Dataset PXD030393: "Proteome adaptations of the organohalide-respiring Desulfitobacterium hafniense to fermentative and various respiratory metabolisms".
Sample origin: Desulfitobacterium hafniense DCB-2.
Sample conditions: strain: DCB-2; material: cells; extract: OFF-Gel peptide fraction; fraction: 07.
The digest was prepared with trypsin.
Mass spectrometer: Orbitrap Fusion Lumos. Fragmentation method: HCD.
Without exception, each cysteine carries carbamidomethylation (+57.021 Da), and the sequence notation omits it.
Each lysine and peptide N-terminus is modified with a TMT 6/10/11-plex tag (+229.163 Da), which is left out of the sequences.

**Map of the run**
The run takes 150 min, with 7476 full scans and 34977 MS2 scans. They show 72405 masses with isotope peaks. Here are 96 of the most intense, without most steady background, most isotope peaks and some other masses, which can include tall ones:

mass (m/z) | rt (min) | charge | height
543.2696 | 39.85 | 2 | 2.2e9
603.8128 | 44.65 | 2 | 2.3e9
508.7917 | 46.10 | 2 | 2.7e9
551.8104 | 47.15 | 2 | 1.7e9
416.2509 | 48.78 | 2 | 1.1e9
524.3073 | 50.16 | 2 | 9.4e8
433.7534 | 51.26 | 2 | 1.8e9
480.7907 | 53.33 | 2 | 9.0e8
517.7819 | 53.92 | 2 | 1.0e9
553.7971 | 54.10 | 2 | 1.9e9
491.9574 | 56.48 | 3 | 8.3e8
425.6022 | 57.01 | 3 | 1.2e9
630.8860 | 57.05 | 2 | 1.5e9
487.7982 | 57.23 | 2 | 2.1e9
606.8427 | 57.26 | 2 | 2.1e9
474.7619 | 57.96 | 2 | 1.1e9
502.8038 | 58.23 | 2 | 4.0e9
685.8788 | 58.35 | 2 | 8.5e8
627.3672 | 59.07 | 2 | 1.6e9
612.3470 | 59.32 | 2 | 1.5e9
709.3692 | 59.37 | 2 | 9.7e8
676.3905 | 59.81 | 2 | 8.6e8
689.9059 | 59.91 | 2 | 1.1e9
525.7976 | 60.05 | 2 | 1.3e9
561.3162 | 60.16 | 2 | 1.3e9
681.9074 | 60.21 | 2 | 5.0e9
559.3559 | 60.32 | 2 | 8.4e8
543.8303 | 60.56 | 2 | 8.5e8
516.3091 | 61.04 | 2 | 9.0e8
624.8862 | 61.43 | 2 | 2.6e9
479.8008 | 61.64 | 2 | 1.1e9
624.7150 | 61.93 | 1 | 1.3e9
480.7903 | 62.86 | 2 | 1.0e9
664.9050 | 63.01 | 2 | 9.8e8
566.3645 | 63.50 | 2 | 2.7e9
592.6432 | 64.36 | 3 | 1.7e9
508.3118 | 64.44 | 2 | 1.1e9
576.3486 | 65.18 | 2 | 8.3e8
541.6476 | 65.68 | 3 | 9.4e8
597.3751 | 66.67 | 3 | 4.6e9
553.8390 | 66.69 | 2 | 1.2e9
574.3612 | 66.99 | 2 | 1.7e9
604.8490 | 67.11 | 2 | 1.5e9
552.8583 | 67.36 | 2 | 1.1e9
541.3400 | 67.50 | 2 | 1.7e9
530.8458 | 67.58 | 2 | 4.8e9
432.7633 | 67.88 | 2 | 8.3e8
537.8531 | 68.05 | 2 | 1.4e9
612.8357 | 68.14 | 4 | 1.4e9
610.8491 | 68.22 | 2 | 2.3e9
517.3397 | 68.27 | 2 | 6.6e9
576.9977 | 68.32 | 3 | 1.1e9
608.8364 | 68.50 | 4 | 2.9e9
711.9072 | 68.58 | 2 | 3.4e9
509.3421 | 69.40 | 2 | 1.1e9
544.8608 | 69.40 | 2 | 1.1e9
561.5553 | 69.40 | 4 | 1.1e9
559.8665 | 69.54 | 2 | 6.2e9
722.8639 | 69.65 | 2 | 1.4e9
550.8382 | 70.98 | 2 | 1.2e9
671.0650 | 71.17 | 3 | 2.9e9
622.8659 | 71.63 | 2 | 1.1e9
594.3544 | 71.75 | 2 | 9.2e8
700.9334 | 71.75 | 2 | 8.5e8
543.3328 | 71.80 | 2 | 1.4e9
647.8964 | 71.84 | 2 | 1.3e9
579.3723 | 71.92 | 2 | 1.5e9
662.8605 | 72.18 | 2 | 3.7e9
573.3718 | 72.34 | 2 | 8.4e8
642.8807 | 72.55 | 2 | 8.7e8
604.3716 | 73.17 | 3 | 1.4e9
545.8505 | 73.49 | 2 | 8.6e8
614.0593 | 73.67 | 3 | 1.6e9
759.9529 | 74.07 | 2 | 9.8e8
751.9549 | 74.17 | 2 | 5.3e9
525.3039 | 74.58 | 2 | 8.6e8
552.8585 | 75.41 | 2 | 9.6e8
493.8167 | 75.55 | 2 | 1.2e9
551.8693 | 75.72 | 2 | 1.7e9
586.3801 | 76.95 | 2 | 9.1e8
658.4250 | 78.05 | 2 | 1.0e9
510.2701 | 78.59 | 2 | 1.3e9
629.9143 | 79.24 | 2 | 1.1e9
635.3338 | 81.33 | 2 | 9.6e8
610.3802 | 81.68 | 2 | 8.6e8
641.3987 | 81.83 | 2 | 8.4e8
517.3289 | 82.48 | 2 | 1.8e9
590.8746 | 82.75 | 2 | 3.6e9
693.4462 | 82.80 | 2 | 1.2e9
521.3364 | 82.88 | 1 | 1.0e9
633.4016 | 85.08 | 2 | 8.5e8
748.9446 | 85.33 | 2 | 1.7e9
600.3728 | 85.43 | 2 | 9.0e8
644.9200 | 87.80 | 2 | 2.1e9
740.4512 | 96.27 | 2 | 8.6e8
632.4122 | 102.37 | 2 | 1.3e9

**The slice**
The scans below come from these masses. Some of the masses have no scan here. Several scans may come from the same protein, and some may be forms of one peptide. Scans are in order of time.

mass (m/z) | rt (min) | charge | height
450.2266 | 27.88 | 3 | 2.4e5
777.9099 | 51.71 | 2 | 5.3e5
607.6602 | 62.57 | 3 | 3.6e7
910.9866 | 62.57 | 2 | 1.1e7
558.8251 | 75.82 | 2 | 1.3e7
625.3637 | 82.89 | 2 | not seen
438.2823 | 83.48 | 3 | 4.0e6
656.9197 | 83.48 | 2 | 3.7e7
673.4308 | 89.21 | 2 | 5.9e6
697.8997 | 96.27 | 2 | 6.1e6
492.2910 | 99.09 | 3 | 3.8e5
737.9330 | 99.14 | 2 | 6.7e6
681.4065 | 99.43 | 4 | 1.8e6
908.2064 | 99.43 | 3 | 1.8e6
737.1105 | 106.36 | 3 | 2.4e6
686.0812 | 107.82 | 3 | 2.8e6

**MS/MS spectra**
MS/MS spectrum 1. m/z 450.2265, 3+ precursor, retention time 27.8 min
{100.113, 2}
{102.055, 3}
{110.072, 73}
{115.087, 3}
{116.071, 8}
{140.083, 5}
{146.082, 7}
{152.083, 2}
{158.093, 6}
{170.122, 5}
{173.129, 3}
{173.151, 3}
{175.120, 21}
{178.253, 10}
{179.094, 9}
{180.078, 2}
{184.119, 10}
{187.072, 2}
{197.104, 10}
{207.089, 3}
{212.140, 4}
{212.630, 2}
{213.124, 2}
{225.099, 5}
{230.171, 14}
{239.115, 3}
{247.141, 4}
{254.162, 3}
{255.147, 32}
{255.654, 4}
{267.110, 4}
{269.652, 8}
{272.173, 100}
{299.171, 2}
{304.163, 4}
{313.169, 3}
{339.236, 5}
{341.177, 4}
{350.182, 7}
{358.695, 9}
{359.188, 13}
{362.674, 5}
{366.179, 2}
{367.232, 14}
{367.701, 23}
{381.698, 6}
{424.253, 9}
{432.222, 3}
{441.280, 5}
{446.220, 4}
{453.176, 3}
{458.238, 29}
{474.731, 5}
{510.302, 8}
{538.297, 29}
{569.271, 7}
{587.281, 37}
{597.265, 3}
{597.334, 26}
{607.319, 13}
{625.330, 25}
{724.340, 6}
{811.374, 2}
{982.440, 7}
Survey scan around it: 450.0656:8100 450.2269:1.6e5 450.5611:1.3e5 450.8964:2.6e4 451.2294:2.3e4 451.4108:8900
Peptide: HGNSHQ(+0.98)GEPR
Confidence: almost certain, 99%
Source protein: Keratin, type I cytoskeletal 10 (KRT10, P13645, Homo sapiens) (or a close relative), a common contaminant
Fragment annotation: Imm-E = 102.06; Imm-H = 110.07; y1-NH3 = 158.09; y1 = 175.12; b1²⁺ = 184.12; int(Q(+0.98)G) = 187.07; int(SH-CO) = 197.10; int(SH-H2O) = 207.09; b2²⁺ = 212.63; int(SH) = 225.10; cleaved tag = 230.17; int(HQ(+0.98)-CO) = 239.12; y2-H2O = 254.16; y2-NH3 = 255.15; int(HQ(+0.98)) = 267.11; b3²⁺ = 269.65; y2 = 272.17; b4-H2O²⁺ = 304.16; b4²⁺ = 313.17; a1 = 339.24; y6²⁺ = 362.67; b1 = 367.23; b5²⁺ = 381.70; b2 = 424.25; b6²⁺ = 446.22; int(HQ(+0.98)GE) = 453.18; y4 = 458.24; b7²⁺ = 474.73; a3 = 510.30; b3 = 538.30; y5-H2O = 569.27; y5 = 587.28; a4 = 597.33; b4-H2O = 607.32; b4 = 625.33; y6 = 724.34; y7 = 811.37; y9 = 982.44

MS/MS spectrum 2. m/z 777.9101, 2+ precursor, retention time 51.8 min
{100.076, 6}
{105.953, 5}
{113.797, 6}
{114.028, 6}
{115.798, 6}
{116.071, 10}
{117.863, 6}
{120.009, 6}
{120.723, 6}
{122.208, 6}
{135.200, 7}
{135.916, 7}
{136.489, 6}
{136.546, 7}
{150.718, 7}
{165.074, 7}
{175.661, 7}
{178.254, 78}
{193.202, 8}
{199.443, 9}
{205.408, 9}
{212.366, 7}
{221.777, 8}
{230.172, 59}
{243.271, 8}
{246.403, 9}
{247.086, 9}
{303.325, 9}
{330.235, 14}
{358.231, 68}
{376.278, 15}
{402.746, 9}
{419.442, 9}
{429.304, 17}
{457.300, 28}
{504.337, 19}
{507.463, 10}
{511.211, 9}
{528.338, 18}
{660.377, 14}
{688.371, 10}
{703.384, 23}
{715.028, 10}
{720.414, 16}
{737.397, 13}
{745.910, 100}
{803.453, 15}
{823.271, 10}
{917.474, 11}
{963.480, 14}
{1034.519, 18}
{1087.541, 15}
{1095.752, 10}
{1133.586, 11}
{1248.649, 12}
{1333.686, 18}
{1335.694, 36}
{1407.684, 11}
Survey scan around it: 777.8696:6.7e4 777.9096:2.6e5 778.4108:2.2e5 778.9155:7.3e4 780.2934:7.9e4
Peptide: QVACM(+15.99)SEQK
Confidence: almost certain, 99%
Source protein: 4Fe-4S ferredoxin iron-sulfur binding domain protein (Dhaf_3470, B8FQ27)
Fragment annotation: cleaved tag = 230.17; a1 = 330.24; b1 = 358.23; y1 = 376.28; a2 = 429.30; b2 = 457.30; y2 = 504.34; b3 = 528.34; a4 = 660.38; b4 = 688.37; y4-NH3 = 703.38; y4 = 720.41; prec-CH4SO²⁺ = 745.91; y5-CH4SO = 803.45; y6-CH4SO = 963.48; y7-CH4SO = 1034.52; y8-CH4SO = 1133.59

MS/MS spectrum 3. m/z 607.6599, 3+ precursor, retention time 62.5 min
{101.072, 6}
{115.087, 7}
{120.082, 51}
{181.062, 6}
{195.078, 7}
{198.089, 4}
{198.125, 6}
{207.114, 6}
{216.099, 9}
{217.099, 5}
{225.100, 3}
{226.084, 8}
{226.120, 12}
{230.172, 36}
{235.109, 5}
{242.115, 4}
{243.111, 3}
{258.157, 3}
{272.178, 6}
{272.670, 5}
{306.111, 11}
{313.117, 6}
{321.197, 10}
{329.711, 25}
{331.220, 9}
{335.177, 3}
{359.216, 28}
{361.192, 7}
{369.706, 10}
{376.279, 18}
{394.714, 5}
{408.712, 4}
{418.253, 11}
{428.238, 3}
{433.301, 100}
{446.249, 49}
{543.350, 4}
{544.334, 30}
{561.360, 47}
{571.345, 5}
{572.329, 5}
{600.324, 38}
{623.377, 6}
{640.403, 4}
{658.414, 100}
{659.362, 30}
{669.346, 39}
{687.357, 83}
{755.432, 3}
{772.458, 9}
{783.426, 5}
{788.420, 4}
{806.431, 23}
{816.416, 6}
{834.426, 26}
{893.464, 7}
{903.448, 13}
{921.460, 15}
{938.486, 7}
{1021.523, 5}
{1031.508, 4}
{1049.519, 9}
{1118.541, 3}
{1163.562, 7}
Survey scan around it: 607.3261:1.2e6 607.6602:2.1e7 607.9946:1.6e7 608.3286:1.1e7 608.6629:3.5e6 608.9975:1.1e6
Peptide: ESPGSFSQNPQGK
Confidence: almost certain, 99%
Source protein: Polysulphide reductase NrfD (Dhaf_1511, B8FP38)
Fragment annotation: Imm-Q = 101.07; Imm-F = 120.08; int(SQ-H2O) = 198.09; int(PQ-CO) = 198.13; int(SF-CO) = 207.11; int(SQ) = 216.10; int(SF-H2O) = 217.10; int(PQ) = 226.12; cleaved tag = 230.17; int(SF) = 235.11; int(SPG) = 242.12; int(QN) = 243.11; y3-NH3²⁺ = 272.67; y4-NH3²⁺ = 321.20; y4²⁺ = 329.71; a1 = 331.22; b1 = 359.22; y1 = 376.28; a2 = 418.25; b2-H2O = 428.24; y2 = 433.30; b2 = 446.25; y3-H2O = 543.35; y3-NH3 = 544.33; y3 = 561.36; a4 = 572.33; b4 = 600.32; y4-H2O = 640.40; y4 = 658.41; a5 = 659.36; b5-H2O = 669.35; b5 = 687.36; y5-NH3 = 755.43; y5 = 772.46; a6 = 806.43; b6-H2O = 816.42; b6 = 834.43; a7 = 893.46; b7-H2O = 903.45; b7 = 921.46; a8 = 1021.52; b8-H2O = 1031.51; b8 = 1049.52; b9 = 1163.56

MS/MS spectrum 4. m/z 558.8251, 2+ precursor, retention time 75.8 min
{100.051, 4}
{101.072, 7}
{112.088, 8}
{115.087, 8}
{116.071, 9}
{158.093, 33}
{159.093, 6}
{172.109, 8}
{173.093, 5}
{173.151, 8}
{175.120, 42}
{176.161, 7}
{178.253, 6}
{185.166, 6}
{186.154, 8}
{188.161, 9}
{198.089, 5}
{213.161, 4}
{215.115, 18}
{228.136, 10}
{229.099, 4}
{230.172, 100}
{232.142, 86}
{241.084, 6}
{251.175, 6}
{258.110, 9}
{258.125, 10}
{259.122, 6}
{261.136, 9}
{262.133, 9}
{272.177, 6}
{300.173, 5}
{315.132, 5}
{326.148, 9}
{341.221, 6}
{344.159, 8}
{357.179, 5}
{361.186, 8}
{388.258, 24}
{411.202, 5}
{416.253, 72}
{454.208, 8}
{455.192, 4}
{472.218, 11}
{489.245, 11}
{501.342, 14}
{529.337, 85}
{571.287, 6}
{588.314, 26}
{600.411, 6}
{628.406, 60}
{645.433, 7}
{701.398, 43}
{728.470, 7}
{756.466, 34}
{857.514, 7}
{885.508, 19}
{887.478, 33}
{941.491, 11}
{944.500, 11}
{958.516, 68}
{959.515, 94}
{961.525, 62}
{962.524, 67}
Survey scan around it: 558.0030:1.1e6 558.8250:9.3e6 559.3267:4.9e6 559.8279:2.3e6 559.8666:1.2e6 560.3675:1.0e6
Peptide: WIVQEGR
Confidence: almost certain, 99%
Source protein: YdjI (Dhaf_3078, B8G040)
Fragment annotation: Imm-Q = 101.07; Imm-R-NH3 = 112.09; y1-NH3 = 158.09; Imm-W = 159.09; y1 = 175.12; int(IV-CO) = 185.17; int(IV) = 213.16; y2-NH3 = 215.12; int(VQ) = 228.14; cleaved tag = 230.17; y2 = 232.14; int(QE) = 258.11; int(QEG) = 315.13; int(IVQ) = 341.22; y3-NH3 = 344.16; int(VQE) = 357.18; y3 = 361.19; a1 = 388.26; b1 = 416.25; y4-NH3 = 472.22; y4 = 489.25; a2 = 501.34; b2 = 529.34; y5-NH3 = 571.29; y5 = 588.31; a3 = 600.41; b3 = 628.41; y6 = 701.40; a4 = 728.47; b4 = 756.47; a5 = 857.51; b5 = 885.51

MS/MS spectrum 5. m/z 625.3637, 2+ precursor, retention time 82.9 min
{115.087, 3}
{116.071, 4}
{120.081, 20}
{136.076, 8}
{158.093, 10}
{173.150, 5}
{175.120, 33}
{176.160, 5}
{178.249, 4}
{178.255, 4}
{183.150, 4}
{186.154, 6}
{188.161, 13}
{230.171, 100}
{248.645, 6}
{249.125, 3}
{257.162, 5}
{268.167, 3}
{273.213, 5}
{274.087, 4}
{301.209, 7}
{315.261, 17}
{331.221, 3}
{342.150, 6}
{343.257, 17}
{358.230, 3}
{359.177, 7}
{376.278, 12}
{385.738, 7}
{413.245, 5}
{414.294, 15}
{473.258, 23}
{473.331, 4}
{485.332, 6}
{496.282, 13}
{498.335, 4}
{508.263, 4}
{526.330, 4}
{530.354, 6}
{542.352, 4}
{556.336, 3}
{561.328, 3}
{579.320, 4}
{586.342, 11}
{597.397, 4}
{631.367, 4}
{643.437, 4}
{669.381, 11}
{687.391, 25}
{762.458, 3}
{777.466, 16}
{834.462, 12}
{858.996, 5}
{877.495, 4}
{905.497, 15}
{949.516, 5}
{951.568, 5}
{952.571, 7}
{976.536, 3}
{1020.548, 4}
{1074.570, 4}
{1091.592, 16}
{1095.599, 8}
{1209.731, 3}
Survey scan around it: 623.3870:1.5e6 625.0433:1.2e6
Peptide: AGDLTFAAVR
Confidence: almost certain, 99%
Source protein: threonine ammonia-lyase (Dhaf_1079, B8FZR5)
Fragment annotation: Imm-F = 120.08; y1-NH3 = 158.09; y1 = 175.12; cleaved tag = 230.17; y2-NH3 = 257.16; a1 = 273.21; b1 = 301.21; b2 = 358.23; b3 = 473.26; b4 = 586.34; b5-H2O = 669.38; b5 = 687.39; y7 = 777.47; b6 = 834.46; b7 = 905.50; y9 = 949.52; b8 = 976.54

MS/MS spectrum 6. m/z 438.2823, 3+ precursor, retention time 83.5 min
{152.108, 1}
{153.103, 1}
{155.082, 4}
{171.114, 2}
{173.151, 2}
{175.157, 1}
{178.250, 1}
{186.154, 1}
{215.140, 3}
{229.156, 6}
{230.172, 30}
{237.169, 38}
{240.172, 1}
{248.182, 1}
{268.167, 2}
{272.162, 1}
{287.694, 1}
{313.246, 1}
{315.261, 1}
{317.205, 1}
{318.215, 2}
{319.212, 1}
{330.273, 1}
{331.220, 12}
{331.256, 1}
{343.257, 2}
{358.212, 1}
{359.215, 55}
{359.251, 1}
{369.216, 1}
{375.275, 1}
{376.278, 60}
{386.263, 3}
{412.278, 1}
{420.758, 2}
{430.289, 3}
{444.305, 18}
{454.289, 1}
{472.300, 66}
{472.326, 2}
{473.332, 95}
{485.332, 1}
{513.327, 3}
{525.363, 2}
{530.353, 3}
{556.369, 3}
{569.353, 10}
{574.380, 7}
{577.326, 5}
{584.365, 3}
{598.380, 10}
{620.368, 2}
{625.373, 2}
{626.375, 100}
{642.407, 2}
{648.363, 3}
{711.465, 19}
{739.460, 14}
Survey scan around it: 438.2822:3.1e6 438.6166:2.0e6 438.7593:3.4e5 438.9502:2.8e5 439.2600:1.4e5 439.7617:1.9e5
Peptide: EIPGITPK
Confidence: almost certain, 99%
Source protein: 4Fe-4S ferredoxin iron-sulfur binding domain protein (Dhaf_3470, B8FQ27)
Fragment annotation: int(PG) = 155.08; int(GI) = 171.11; int(IT) = 215.14; cleaved tag = 230.17; y2²⁺ = 237.17; int(IPG) = 268.17; int(GIT) = 272.16; y3²⁺ = 287.69; a1 = 331.22; b1 = 359.22; y1-NH3 = 359.25; int(PGIT) = 369.22; y1 = 376.28; a2 = 444.31; b2-H2O = 454.29; b2 = 472.30; y2 = 473.33; y3-H2O = 556.37; b3 = 569.35; y3 = 574.38; a4 = 598.38; b4 = 626.38; a5 = 711.47; b5 = 739.46

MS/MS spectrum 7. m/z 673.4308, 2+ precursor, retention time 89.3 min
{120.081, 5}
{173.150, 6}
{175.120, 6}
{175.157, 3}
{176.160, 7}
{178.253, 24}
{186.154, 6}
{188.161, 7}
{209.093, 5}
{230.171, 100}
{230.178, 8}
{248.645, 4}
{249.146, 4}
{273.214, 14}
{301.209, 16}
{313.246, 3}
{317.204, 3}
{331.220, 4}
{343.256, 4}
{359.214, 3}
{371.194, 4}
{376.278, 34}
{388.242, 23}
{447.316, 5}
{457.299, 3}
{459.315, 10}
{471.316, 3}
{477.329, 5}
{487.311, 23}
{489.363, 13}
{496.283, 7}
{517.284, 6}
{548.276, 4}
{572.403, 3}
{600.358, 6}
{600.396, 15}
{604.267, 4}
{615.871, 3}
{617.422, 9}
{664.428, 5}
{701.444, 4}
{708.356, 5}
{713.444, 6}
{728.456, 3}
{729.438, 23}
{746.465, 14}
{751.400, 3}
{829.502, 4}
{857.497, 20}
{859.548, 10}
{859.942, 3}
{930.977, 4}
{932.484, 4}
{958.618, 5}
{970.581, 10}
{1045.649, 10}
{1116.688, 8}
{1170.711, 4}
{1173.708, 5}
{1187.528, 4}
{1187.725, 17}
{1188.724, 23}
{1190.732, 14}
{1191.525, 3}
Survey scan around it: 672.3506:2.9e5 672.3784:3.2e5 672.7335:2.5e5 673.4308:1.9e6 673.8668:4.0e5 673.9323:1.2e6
Peptide: ASVLEQLK
Confidence: almost certain, 99%
Source protein: Uncharacterized protein (Dhaf_3208, B8G1H5)
Fragment annotation: cleaved tag = 230.17; a1 = 273.21; b1 = 301.21; int(LEQ) = 371.19; y1 = 376.28; b2 = 388.24; a3 = 459.32; b3 = 487.31; y2 = 489.36; a4 = 572.40; b4 = 600.40; y3 = 617.42; prec-H2O²⁺ = 664.43; a5 = 701.44; y4-H2O = 728.46; b5 = 729.44; y4 = 746.47; a6 = 829.50; b6 = 857.50; y5 = 859.55; y6 = 958.62; b7 = 970.58; y7 = 1045.65

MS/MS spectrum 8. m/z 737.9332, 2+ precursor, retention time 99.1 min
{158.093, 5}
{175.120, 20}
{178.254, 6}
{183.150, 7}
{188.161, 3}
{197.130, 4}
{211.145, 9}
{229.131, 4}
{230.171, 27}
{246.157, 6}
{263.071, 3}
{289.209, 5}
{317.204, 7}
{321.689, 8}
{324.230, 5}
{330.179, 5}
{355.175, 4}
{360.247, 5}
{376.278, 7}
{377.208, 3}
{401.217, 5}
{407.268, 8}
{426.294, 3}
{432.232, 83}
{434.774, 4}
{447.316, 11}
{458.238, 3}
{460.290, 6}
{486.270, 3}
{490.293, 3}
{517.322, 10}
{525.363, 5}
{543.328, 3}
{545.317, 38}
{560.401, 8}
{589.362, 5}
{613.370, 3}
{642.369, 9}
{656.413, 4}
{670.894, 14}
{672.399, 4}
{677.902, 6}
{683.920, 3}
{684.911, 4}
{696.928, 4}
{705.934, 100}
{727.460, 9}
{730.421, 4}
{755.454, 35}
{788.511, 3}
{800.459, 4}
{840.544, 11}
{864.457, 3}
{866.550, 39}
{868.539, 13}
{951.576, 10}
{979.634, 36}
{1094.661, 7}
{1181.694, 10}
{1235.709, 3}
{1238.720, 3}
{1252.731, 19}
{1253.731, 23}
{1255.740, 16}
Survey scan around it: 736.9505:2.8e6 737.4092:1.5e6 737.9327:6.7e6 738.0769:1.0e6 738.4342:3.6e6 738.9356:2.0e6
Peptide: SDIPIIM(+15.99)LTAR
Confidence: almost certain, 99%
Source protein: Stage 0 sporulation protein A homolog (Dhaf_3739, B8FRJ5)
Fragment annotation: y1-NH3 = 158.09; y1 = 175.12; y2-NH3 = 229.13; cleaved tag = 230.17; y2 = 246.16; a1 = 289.21; b1 = 317.20; int(IPI) = 324.23; y3-NH3 = 330.18; b2 = 432.23; y4 = 460.29; a3 = 517.32; y5-CH4SO = 543.33; b3 = 545.32; b4 = 642.37; y6-CH4SO = 656.41; prec-CH4SO²⁺ = 705.93; a5 = 727.46; b5 = 755.45; a6 = 840.54; y8-CH4SO = 866.55; b6 = 868.54; b7-CH4SO = 951.58; y9-CH4SO = 979.63; y10-CH4SO = 1094.66

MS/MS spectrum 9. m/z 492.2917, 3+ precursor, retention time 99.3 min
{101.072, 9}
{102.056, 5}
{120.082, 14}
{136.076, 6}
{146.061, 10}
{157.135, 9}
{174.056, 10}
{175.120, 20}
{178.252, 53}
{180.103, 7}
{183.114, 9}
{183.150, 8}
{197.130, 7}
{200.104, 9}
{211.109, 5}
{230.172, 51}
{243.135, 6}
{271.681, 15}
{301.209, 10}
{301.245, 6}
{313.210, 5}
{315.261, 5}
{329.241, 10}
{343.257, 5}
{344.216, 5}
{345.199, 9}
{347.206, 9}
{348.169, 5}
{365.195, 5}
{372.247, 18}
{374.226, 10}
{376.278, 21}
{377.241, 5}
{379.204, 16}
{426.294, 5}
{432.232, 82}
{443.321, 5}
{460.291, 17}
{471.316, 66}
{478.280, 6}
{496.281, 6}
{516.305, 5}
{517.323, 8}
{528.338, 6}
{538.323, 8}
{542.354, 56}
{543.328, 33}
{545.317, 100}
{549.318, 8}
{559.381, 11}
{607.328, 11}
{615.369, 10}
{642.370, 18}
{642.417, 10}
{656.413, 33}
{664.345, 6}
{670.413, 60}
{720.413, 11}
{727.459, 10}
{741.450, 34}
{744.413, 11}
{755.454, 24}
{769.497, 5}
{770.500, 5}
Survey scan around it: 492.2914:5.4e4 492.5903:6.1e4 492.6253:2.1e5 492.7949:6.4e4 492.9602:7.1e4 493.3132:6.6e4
The same neutral mass as scan 8, at another charge and at about the same time. Recurring here: scan 8's b2, b3, b4, b5, y1 and y4.
Peptide: SDIPIIM(+15.99)LTAR
Confidence: almost certain, 99%
Source protein: Stage 0 sporulation protein A homolog (Dhaf_3739, B8FRJ5)
Fragment annotation: y1 = 175.12; cleaved tag = 230.17; y3 = 347.21; b2 = 432.23; y4 = 460.29; a3 = 517.32; y5-CH4SO = 543.33; b3 = 545.32; y5 = 607.33; b4 = 642.37; y6-CH4SO = 656.41; y6 = 720.41; a5 = 727.46; b5 = 755.45; y7-CH4SO = 769.50

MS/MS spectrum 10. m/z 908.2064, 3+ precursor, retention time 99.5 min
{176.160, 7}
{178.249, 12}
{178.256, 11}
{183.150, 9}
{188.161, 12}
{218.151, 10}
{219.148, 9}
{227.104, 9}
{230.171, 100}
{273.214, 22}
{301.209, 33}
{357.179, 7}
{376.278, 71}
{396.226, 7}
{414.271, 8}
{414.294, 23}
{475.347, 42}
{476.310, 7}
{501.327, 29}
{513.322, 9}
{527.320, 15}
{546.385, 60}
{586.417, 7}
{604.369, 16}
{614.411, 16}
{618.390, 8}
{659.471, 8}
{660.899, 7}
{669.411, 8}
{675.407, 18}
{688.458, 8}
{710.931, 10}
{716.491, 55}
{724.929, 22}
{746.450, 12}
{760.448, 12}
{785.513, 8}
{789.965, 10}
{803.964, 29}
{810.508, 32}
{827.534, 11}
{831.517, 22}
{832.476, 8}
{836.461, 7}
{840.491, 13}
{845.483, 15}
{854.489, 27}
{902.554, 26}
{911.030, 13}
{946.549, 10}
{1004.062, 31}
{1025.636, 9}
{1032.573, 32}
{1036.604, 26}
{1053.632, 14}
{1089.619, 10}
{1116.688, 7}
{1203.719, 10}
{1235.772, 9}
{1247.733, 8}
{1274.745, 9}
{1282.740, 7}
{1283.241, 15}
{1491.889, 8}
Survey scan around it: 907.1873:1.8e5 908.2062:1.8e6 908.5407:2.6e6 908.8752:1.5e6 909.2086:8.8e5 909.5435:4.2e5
Peptide: ALSIGRPEPLGQASTLADGIAVK
Confidence: almost certain, 99%
Source protein: threonine ammonia-lyase (Dhaf_1079, B8FZR5)
Fragment annotation: int(PE) = 227.10; cleaved tag = 230.17; a1 = 273.21; b1 = 301.21; int(LADG) = 357.18; y1 = 376.28; int(PLGQ) = 396.23; b6²⁺ = 414.27; b2 = 414.29; y2 = 475.35; b3 = 501.33; b8²⁺ = 527.32; y3 = 546.39; a4 = 586.42; b4 = 614.41; y4 = 659.47; b11²⁺ = 660.90; y5 = 716.49; b12²⁺ = 724.93; b13²⁺ = 760.45; b14²⁺ = 803.96; b6-NH3 = 810.51; b6 = 827.53; y6 = 831.52; b15-H2O²⁺ = 845.48; b15²⁺ = 854.49; y7 = 902.55; b16²⁺ = 911.03; b17²⁺ = 946.55; b18²⁺ = 1004.06; a8 = 1025.64; b19²⁺ = 1032.57; b8-NH3 = 1036.60; b8 = 1053.63; y9 = 1116.69; y10 = 1203.72

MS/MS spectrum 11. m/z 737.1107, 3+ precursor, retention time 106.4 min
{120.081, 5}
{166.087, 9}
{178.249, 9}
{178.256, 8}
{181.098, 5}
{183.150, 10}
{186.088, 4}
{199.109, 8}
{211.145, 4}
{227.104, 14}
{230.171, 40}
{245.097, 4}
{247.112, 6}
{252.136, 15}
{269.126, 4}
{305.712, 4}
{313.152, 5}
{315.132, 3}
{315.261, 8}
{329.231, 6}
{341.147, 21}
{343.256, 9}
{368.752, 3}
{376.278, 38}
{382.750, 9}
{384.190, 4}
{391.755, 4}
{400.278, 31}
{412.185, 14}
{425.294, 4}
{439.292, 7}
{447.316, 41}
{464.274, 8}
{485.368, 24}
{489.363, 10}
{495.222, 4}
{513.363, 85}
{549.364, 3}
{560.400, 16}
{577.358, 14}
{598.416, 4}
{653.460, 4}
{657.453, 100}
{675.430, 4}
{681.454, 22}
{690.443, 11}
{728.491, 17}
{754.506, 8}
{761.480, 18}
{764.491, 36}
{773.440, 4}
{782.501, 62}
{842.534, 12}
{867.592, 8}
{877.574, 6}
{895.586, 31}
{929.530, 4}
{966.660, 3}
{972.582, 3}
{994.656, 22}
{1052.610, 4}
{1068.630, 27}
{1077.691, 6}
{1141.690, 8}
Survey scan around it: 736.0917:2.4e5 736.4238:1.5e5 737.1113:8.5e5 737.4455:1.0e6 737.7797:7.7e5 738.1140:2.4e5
Peptide: IGIPATIVM(+15.99)PENAPLAK
Confidence: almost certain, 99%
Source protein: threonine ammonia-lyase (Dhaf_1079, B8FZR5)
Fragment annotation: int(IP-CO) = 183.15; int(NA) = 186.09; int(PE-CO) = 199.11; int(IP) = 211.15; int(PE) = 227.10; cleaved tag = 230.17; int(M(+15.99)P) = 245.10; int(VM(+15.99)) = 247.11; int(ENA) = 315.13; a1 = 315.26; y4²⁺ = 329.23; int(PEN) = 341.15; b1 = 343.26; y1 = 376.28; b2 = 400.28; int(PENA) = 412.19; y2 = 447.32; a3 = 485.37; b3 = 513.36; y3 = 560.40; a5 = 653.46; y4 = 657.45; b5 = 681.45; y5 = 728.49; a6 = 754.51; b6-H2O = 764.49; b6 = 782.50; y6 = 842.53; a7 = 867.59; b7-H2O = 877.57; b7 = 895.59; a8 = 966.66; b8 = 994.66; y8 = 1068.63; b9-CH4SO = 1077.69; b9 = 1141.69

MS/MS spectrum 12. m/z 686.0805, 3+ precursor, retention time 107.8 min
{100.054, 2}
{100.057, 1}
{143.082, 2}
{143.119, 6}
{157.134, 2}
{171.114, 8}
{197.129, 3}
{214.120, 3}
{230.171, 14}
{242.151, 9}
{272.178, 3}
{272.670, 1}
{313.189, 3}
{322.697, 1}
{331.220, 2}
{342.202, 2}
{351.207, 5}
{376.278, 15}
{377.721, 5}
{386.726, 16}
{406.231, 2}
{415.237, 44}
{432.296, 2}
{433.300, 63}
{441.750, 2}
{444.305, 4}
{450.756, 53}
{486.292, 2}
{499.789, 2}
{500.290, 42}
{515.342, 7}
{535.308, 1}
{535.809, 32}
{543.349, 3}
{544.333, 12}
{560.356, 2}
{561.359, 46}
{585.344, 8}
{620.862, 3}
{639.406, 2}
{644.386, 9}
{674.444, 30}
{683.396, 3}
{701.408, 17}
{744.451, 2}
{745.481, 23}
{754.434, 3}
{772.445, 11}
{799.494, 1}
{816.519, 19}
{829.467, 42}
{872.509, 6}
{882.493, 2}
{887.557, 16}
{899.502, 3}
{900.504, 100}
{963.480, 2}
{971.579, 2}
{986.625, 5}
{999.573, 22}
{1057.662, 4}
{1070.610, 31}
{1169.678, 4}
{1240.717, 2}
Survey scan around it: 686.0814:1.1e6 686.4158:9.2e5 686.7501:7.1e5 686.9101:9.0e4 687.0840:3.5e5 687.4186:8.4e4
Peptide: TLAEGAGAVAVAAALQGK
Confidence: almost certain, 99%
Source protein: threonine ammonia-lyase (Dhaf_1079, B8FZR5)
Fragment annotation: int(AA) = 143.08; int(AV-CO) = 143.12; int(AV) = 171.11; int(AAA) = 214.12; cleaved tag = 230.17; int(LQ) = 242.15; y3-NH3²⁺ = 272.67; int(ALQ) = 313.19; b1 = 331.22; y1 = 376.28; y2 = 433.30; b2 = 444.31; b3 = 515.34; y3-H2O = 543.35; y3-NH3 = 544.33; y3 = 561.36; b4 = 644.39; y4 = 674.44; b5-H2O = 683.40; b5 = 701.41; a6 = 744.45; y5 = 745.48; b6-H2O = 754.43; b6 = 772.45; y6-NH3 = 799.49; y6 = 816.52; b7 = 829.47; a8 = 872.51; b8-H2O = 882.49; y7 = 887.56; b8 = 900.50; a9 = 971.58; y8 = 986.63; b9 = 999.57; y9 = 1057.66; b10 = 1070.61; b11 = 1169.68; b12 = 1240.72

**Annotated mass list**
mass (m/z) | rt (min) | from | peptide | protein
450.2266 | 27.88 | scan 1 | HGNSHQ(+0.98)GEPR | KRT10 of Homo sapiens (or a close relative), a contaminant
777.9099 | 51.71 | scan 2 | QVACM(+15.99)SEQK | 4Fe-4S ferredoxin iron-sulfur binding domain protein (B8FQ27)
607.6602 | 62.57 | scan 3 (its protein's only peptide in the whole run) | ESPGSFSQNPQGK | Polysulphide reductase NrfD (B8FP38) (rests on one peptide)
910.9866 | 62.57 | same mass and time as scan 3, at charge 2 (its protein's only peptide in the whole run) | ESPGSFSQNPQGK | Polysulphide reductase NrfD (B8FP38) (rests on one peptide)
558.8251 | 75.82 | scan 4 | WIVQEGR | YdjI (B8G040)
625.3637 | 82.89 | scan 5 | AGDLTFAAVR | threonine ammonia-lyase (B8FZR5)
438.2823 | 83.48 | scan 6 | EIPGITPK | 4Fe-4S ferredoxin iron-sulfur binding domain protein (B8FQ27)
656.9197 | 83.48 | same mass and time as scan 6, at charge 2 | EIPGITPK | 4Fe-4S ferredoxin iron-sulfur binding domain protein (B8FQ27)
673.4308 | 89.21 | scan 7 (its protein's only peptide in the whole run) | ASVLEQLK | Uncharacterized protein (B8G1H5) (rests on one peptide)
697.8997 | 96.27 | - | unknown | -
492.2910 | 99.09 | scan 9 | SDIPIIM(+15.99)LTAR | Stage 0 sporulation protein A homolog (B8FRJ5)
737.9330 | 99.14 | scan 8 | SDIPIIM(+15.99)LTAR | Stage 0 sporulation protein A homolog (B8FRJ5)
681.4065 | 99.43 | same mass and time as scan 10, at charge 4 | ALSIGRPEPLGQASTLADGIAVK | threonine ammonia-lyase (B8FZR5)
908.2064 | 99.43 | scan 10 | ALSIGRPEPLGQASTLADGIAVK | threonine ammonia-lyase (B8FZR5)
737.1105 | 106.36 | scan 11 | IGIPATIVM(+15.99)PENAPLAK | threonine ammonia-lyase (B8FZR5)
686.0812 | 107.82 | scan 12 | TLAEGAGAVAVAAALQGK | threonine ammonia-lyase (B8FZR5)

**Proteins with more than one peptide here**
- Scans 2 and 6: 2 peptides of 4Fe-4S ferredoxin iron-sulfur binding domain protein (Dhaf_3470, B8FQ27). These scans cover residues 21-29 and 157-164 of its 182 residues.
- Scans 5, 10, 11 and 12: 4 peptides of threonine ammonia-lyase (Dhaf_1079, B8FZR5). These scans cover residues 93-109, 215-237, 239-248 and 275-292 of its 404 residues.